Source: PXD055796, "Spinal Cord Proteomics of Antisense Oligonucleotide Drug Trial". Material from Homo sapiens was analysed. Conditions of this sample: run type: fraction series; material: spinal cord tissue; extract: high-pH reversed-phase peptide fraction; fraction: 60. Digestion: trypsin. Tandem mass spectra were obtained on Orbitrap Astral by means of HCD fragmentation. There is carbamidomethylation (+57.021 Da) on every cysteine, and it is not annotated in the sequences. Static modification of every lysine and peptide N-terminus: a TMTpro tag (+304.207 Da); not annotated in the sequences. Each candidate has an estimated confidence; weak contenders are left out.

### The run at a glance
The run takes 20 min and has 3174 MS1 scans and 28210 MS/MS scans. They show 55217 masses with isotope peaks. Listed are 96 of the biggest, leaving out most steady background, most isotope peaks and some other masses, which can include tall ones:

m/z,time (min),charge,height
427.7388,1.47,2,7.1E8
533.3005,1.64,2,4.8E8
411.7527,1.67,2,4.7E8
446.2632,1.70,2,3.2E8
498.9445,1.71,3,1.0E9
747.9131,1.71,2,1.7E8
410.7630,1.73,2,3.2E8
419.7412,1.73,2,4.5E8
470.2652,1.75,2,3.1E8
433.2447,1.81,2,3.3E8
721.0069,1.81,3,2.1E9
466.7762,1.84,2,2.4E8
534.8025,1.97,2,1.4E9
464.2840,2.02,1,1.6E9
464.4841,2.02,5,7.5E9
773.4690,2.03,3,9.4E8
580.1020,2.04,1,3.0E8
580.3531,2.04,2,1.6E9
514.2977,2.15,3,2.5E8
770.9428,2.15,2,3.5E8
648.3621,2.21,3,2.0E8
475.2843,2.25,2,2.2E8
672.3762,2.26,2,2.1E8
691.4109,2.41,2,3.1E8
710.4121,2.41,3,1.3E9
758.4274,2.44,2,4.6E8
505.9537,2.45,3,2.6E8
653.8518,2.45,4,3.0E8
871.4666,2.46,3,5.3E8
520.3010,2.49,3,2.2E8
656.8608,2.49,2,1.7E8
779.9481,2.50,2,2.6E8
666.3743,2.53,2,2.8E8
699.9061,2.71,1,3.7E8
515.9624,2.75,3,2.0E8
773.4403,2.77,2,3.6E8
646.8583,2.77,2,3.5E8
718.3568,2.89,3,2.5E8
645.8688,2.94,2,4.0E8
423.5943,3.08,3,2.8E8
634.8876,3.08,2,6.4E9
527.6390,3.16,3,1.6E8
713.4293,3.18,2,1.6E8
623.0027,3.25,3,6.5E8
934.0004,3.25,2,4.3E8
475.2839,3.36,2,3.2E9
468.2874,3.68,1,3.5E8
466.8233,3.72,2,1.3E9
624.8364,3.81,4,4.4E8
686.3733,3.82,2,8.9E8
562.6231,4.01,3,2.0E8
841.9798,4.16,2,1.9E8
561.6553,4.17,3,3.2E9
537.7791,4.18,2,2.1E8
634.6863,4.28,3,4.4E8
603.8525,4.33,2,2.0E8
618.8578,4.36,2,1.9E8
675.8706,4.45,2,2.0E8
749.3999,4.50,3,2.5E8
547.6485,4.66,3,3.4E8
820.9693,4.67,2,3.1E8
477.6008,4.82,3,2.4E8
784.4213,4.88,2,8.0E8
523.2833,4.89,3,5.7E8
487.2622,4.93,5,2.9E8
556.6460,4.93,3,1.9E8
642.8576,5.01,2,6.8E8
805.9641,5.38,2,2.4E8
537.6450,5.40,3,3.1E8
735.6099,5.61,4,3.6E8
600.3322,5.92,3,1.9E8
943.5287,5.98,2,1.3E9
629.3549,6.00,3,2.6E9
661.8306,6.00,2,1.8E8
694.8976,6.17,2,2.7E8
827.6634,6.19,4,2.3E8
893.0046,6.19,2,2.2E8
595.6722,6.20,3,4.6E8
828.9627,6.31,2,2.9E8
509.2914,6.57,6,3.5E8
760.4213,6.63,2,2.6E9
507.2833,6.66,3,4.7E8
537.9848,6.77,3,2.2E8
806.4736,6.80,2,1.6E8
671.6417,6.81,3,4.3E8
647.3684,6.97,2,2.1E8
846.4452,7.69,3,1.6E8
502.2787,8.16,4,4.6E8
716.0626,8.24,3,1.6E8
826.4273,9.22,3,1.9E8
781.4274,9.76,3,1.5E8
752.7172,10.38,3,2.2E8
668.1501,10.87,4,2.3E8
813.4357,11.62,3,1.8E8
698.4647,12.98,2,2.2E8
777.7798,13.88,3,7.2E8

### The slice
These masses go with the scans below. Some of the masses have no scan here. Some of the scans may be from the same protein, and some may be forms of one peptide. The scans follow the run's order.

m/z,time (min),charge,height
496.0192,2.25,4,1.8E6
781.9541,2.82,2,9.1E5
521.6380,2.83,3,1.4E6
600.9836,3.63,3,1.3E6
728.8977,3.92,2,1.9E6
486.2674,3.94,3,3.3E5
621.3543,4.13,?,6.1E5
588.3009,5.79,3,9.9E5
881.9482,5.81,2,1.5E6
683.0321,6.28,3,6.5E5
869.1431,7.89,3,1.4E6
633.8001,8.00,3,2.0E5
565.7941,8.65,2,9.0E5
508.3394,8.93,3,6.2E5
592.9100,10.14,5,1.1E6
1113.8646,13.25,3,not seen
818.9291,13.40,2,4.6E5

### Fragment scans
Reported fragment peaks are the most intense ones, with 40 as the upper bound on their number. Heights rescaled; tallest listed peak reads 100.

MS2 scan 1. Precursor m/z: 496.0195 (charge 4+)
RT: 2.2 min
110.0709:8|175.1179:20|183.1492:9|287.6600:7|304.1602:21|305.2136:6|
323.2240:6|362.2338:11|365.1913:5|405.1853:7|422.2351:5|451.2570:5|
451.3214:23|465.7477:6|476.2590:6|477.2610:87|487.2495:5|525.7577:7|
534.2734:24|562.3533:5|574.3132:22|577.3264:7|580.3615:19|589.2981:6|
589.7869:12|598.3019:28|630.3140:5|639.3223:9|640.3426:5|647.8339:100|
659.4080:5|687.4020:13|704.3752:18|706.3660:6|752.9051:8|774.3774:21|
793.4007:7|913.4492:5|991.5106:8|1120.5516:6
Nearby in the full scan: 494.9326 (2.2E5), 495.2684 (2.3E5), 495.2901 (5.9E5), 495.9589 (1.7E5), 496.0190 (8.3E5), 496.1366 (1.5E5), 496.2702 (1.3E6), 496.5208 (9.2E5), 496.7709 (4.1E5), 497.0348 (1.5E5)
Peaks accounted for:
m/z 647.8339: y10++
m/z 477.2610: b2
m/z 598.3019: y9++
m/z 534.2734: y8++
m/z 574.3132: b3
m/z 304.1602: y2
m/z 774.3774: y6
m/z 175.1179: y1
m/z 704.3752: y11++
m/z 687.4020: b4
m/z 589.7869: y9-NH3++
m/z 362.2338: b1
m/z 639.3223: y10-NH3++
m/z 110.0709: imm H
m/z 752.9051: y12++
m/z 525.7577: y8-NH3++
m/z 589.2981: y9-H2O++
m/z 465.7477: y7++
m/z 305.2136: cleaved tag
m/z 913.4492: y7-NH3
m/z 365.1913: int(VQH)
Top hit: GDPIVQHRPMLEER
Confidence in the match: 99%
From: Signal transducer and activator of transcription 3 (STAT3, P40763)

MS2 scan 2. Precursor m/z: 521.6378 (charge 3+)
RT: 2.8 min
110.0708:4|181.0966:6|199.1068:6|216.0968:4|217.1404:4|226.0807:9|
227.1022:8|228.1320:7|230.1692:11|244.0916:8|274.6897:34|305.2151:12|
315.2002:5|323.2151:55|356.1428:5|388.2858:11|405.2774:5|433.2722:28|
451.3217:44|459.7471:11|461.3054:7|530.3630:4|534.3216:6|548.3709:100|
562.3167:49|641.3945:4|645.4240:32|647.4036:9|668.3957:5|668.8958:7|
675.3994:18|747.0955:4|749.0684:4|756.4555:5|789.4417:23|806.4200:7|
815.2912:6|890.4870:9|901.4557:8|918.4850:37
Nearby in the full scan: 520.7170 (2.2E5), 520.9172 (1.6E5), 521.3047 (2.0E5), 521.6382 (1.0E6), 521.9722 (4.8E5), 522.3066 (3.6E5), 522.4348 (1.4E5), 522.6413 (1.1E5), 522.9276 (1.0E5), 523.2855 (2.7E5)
Peaks accounted for:
m/z 548.3709: y2
m/z 323.2151: y3++
m/z 562.3167: b2
m/z 451.3217: y1
m/z 918.4850: b5
m/z 274.6897: y2++
m/z 645.4240: y3
m/z 433.2722: b1
m/z 789.4417: b4
m/z 675.3994: b3
m/z 305.2151: cleaved tag
m/z 226.0807: int(NE-H2O)
m/z 647.4036: a3
m/z 890.4870: a5
m/z 244.0916: int(NE)
m/z 901.4557: b5-NH3
m/z 227.1022: int(EP)
m/z 228.1320: int(LN)
m/z 534.3216: a2
m/z 199.1068: int(EP-CO)
m/z 405.2774: a1
m/z 756.4555: y4-H2O
m/z 530.3630: y2-H2O
m/z 216.0968: int(NE-CO)
Top hit: QELNEPPK
Confidence in the match: 99%
From: PDZ and LIM domain protein 1 (PDLIM1, O00151)

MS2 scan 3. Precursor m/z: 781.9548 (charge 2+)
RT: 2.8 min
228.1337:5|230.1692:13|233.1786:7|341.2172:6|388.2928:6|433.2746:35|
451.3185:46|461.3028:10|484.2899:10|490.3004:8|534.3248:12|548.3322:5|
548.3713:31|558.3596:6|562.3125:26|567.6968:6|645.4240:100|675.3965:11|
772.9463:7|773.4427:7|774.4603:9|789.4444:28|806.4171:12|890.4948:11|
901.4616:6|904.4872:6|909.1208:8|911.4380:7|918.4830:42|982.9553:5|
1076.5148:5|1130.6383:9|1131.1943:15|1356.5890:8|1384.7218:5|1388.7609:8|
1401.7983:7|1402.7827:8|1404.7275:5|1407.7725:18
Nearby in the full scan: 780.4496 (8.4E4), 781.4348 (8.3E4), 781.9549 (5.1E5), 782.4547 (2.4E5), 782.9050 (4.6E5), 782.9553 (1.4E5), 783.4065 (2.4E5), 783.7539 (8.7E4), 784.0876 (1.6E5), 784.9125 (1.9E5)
Same neutral mass as scan 2, at another charge and at about the same time. The peaks in common include that scan's b1, b2, b3, b4, b5, y1, y2 and y3.
Peaks accounted for:
m/z 645.4240: y3
m/z 451.3185: y1
m/z 918.4830: b5
m/z 433.2746: b1
m/z 548.3713: y2
m/z 789.4444: b4
m/z 562.3125: b2
m/z 534.3248: a2
m/z 675.3965: b3
m/z 1130.6383: y7
m/z 774.4603: y4
m/z 773.4427: parent-NH3++
m/z 772.9463: parent-H2O++
m/z 901.4616: b5-NH3
m/z 228.1337: int(LN)
Top hit: QELNEPPK
Confidence in the match: 99%
From: PDZ and LIM domain protein 1 (PDLIM1, O00151)

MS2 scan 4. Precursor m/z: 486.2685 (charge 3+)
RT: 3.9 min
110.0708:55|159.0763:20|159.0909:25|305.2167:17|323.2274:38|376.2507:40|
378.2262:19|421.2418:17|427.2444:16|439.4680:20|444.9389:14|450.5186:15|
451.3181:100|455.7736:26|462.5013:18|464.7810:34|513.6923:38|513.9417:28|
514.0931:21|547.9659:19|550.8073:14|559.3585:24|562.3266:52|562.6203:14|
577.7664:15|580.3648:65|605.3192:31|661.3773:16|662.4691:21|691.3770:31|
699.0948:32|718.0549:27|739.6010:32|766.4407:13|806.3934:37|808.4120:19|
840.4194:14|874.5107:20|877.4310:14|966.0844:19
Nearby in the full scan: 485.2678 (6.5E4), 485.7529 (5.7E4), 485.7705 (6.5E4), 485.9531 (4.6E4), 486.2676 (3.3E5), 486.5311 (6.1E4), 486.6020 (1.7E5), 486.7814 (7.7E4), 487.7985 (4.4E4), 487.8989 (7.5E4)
Peaks accounted for:
m/z 451.3181: y1
m/z 580.3648: y2
m/z 562.3266: b2
m/z 376.2507: b1
m/z 806.3934: b4
m/z 691.3770: b3
m/z 159.0909: imm W
m/z 877.4310: b5
m/z 766.4407: y4
Top hit: AWEDAEK
Confidence in the match: 99%
From: Neurocan core protein (NCAN, O14594)

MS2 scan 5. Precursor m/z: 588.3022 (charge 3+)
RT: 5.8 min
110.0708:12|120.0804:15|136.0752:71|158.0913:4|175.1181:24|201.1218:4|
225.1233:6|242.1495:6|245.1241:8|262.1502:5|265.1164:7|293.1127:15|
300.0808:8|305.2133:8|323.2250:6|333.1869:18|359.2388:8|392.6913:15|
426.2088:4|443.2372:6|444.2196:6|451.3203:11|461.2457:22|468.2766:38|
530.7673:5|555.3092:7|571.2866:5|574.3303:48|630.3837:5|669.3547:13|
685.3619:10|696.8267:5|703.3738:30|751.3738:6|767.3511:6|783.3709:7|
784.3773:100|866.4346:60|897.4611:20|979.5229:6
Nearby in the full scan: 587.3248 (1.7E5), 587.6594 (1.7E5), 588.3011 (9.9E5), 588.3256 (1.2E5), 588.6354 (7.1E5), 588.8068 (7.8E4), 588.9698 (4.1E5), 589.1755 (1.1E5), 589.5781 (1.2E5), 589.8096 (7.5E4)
Peaks accounted for:
m/z 784.3773: b4
m/z 136.0752: imm Y
m/z 866.4346: y7
m/z 574.3303: y5
m/z 468.2766: b1
m/z 703.3738: y6
m/z 175.1181: y1
m/z 461.2457: y4
m/z 897.4611: b5
m/z 333.1869: y3
m/z 293.1127: int(YE)
m/z 669.3547: b3
m/z 685.3619: y6-H2O
m/z 245.1241: y2-NH3
m/z 305.2133: cleaved tag
m/z 265.1164: int(YE-CO)
m/z 555.3092: b2
m/z 444.2196: y4-NH3
m/z 443.2372: y4-H2O
m/z 979.5229: y8
m/z 242.1495: int(LQ)
m/z 767.3511: b4-NH3
m/z 262.1502: y2
m/z 158.0913: y1-NH3
Top hit: YSNDLYELQASR
Confidence in the match: 99%
From: Host cell factor 1 (HCFC1, P51610)

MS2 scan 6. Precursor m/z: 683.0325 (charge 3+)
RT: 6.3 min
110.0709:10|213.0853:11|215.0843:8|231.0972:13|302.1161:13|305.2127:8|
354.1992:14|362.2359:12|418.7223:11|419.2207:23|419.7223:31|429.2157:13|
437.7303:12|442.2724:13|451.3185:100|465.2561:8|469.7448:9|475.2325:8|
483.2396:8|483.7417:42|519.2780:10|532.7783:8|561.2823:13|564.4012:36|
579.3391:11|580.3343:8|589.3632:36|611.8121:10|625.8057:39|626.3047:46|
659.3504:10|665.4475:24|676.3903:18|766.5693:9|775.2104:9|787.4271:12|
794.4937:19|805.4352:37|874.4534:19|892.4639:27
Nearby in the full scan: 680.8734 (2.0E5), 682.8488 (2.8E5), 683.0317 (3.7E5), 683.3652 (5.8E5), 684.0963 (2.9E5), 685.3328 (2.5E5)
Peaks accounted for:
m/z 451.3185: y1
m/z 805.4352: b5
m/z 564.4012: y2
m/z 589.3632: b3
m/z 892.4639: b6
m/z 665.4475: y3
m/z 794.4937: y4
m/z 874.4534: b6-H2O
m/z 676.3903: b4
m/z 231.0972: int(TE)
m/z 787.4271: b5-H2O
m/z 362.2359: b1
m/z 213.0853: int(TE-H2O)
m/z 305.2127: cleaved tag
Top hit: GLNSESMTEETLK
Confidence in the match: 99%
From: Carbamoyl-phosphate synthase [ammonia], mitochondrial (CPS1, P31327)

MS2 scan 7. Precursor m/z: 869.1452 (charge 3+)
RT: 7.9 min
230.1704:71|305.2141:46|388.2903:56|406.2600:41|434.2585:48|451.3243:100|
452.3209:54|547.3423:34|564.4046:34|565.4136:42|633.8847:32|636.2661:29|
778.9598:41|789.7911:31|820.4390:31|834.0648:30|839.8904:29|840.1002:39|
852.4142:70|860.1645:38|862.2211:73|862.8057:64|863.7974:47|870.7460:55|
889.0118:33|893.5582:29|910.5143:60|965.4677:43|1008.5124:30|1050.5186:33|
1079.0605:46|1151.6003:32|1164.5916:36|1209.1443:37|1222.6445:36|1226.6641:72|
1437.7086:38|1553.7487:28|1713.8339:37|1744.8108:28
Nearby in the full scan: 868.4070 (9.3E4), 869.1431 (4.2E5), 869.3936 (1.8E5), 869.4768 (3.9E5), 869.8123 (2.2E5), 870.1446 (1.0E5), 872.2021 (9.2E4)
Peaks accounted for:
m/z 451.3243: y1
m/z 434.2585: b1
m/z 305.2141: cleaved tag
m/z 406.2600: a1
m/z 547.3423: b2
m/z 564.4046: y2
m/z 1050.5186: b6
m/z 893.5582: y5
Top hit: ELQEMDKDDESLIK
Confidence in the match: 90%
From: Rho GDP-dissociation inhibitor 2 (ARHGDIB, P52566)

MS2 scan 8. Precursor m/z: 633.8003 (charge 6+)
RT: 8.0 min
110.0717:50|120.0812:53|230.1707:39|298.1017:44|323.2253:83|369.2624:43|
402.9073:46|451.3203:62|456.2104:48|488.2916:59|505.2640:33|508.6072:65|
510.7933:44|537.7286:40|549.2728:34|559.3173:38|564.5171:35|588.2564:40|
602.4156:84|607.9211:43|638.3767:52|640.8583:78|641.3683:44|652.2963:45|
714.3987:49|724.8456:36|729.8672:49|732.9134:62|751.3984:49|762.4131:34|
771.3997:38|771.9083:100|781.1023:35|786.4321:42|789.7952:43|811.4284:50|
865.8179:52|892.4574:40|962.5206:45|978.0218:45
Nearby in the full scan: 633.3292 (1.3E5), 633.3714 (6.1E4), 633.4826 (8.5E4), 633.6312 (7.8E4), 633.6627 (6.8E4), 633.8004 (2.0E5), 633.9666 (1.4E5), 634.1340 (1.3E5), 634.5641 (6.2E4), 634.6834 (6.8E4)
Peaks accounted for:
m/z 602.4156: b3
m/z 451.3203: y1
m/z 110.0717: imm H
m/z 962.5206: b6
Top hit: ALLACEADVNVQDDDGSTALMCACEHGHK isolated at M+2
Confidence in the match: 30%
Could also be: anything else 70%
From: KN motif and ankyrin repeat domain-containing protein 2 (KANK2, Q63ZY3), if the peptide is right

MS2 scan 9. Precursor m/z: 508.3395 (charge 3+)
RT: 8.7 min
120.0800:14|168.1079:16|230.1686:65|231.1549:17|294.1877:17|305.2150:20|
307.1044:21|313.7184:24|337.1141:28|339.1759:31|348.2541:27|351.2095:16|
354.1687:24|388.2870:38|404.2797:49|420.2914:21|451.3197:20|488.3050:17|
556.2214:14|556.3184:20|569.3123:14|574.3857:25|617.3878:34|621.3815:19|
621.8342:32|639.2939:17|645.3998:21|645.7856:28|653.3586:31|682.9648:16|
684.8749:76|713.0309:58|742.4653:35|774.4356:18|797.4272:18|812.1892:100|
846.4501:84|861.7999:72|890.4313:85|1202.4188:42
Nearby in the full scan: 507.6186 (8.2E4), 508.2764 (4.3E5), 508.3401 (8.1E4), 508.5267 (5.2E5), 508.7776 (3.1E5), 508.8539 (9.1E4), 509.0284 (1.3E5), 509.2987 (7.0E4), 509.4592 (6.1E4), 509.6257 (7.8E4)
Peaks accounted for: -
Top hit: not identified

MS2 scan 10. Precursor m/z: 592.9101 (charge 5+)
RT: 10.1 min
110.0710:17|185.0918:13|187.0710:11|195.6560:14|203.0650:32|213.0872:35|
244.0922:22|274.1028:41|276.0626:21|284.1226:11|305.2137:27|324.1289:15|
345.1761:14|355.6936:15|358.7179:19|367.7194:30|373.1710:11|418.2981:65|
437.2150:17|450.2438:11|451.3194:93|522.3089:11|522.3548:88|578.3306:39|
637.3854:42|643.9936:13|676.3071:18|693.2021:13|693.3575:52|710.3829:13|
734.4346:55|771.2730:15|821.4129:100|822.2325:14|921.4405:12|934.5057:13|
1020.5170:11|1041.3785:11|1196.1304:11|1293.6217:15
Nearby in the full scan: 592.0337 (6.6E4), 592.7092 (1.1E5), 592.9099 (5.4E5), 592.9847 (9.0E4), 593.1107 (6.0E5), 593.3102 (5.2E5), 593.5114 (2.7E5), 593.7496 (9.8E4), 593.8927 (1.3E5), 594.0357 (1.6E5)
Peaks accounted for:
m/z 821.4129: b4
m/z 451.3194: y1
m/z 522.3548: y2
m/z 418.2981: b1
m/z 734.4346: y4
m/z 693.3575: b3
m/z 637.3854: y3
m/z 274.1028: int(SDA)
m/z 578.3306: b2
m/z 213.0872: int(DP)
m/z 203.0650: int(SD)
m/z 367.7194: y4++
m/z 305.2137: cleaved tag
m/z 244.0922: int(DQ)
m/z 276.0626: int(CD)
m/z 358.7179: y4-H2O++
m/z 437.2150: int(LDAH)
m/z 110.0710: imm H
m/z 324.1289: int(DAH)
m/z 185.0918: int(DP-CO)
m/z 934.5057: b5
m/z 373.1710: int(SDAV)
m/z 450.2438: int(AHLQ)
m/z 187.0710: int(DA)
m/z 284.1226: int(PDA)
Top hit: ICDQISDAVLDAHLQQDPDAK
Confidence in the match: 90%
From: S-adenosylmethionine synthase isoform type-2 (MAT2A, P31153)

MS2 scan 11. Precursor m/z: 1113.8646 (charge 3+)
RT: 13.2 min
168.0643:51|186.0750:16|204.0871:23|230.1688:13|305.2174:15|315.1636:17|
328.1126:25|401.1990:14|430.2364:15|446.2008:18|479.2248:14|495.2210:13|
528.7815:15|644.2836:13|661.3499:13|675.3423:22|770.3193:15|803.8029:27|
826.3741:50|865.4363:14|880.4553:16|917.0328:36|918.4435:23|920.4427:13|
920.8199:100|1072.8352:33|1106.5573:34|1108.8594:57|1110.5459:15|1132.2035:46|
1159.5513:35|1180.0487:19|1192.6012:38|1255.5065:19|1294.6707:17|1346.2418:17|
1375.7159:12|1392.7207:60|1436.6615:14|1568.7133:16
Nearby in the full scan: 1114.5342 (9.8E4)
Peaks accounted for:
m/z 1392.7207: y12
m/z 826.3741: b4
m/z 1192.6012: y10
m/z 1159.5513: b7
m/z 1568.7133: b11-CH4SO
m/z 1375.7159: y12-NH3
Top hit: CDVM[+15.9949]YGIEDTQDTVSLTVDGVVFHYR
Confidence in the match: 60%
Could also be: anything else 40%
From: Versican core protein (VCAN, P13611), if the peptide is right

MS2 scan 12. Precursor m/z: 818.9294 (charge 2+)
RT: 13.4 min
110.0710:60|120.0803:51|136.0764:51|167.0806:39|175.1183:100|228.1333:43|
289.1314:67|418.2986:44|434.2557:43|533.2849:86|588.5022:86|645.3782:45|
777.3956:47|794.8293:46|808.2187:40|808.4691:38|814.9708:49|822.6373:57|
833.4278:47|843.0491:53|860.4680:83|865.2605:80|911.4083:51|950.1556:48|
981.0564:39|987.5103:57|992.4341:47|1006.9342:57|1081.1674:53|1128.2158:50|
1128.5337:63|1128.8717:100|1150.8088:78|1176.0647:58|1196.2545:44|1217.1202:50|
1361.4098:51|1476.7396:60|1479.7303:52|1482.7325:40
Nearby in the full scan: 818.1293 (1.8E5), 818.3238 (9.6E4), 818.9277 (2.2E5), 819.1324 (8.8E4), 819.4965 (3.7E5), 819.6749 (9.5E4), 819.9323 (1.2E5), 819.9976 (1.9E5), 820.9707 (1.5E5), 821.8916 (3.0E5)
Peaks accounted for:
m/z 175.1183: y1
m/z 533.2849: y4
m/z 860.4680: y7
m/z 289.1314: y2-NH3
m/z 777.3956: b4
m/z 434.2557: b1
Top hit: ELDDVIDNIMR
Confidence in the match: 65%
Could also be: anything else 35%
From: Transcription factor EB (TFEB, P19484), if the peptide is right

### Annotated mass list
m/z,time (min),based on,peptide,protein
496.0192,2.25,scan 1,GDPIVQHRPMLEER,STAT3
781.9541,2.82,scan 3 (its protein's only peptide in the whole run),QELNEPPK,PDLIM1 (rests on one peptide)
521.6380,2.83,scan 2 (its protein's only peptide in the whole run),QELNEPPK,PDLIM1 (rests on one peptide)
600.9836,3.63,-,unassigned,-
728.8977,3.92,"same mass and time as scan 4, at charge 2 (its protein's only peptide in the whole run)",AWEDAEK,NCAN (rests on one peptide)
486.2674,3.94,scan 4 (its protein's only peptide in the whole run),AWEDAEK,NCAN (rests on one peptide)
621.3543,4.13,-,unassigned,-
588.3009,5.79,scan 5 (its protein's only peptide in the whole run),YSNDLYELQASR,HCFC1 (rests on one peptide)
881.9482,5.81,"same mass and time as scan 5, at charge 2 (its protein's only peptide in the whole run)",YSNDLYELQASR,HCFC1 (rests on one peptide)
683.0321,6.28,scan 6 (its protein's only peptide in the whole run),GLNSESMTEETLK,CPS1 (rests on one peptide)
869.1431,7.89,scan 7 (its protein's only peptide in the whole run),ELQEMDKDDESLIK,ARHGDIB (rests on one peptide)
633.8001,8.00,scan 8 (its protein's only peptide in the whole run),ALLACEADVNVQDDDGSTALMCACEHGHK isolated at M+2 (only a guess),"KANK2, if the peptide is right (rests on one peptide)"
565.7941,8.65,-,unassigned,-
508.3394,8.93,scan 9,unassigned,-
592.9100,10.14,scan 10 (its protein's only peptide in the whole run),ICDQISDAVLDAHLQQDPDAK,MAT2A (rests on one peptide)
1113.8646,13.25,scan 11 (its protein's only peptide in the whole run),CDVM[+15.9949]YGIEDTQDTVSLTVDGVVFHYR (uncertain),"VCAN, if the peptide is right (rests on one peptide)"
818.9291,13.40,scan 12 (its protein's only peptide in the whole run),ELDDVIDNIMR (uncertain),"TFEB, if the peptide is right (rests on one peptide)"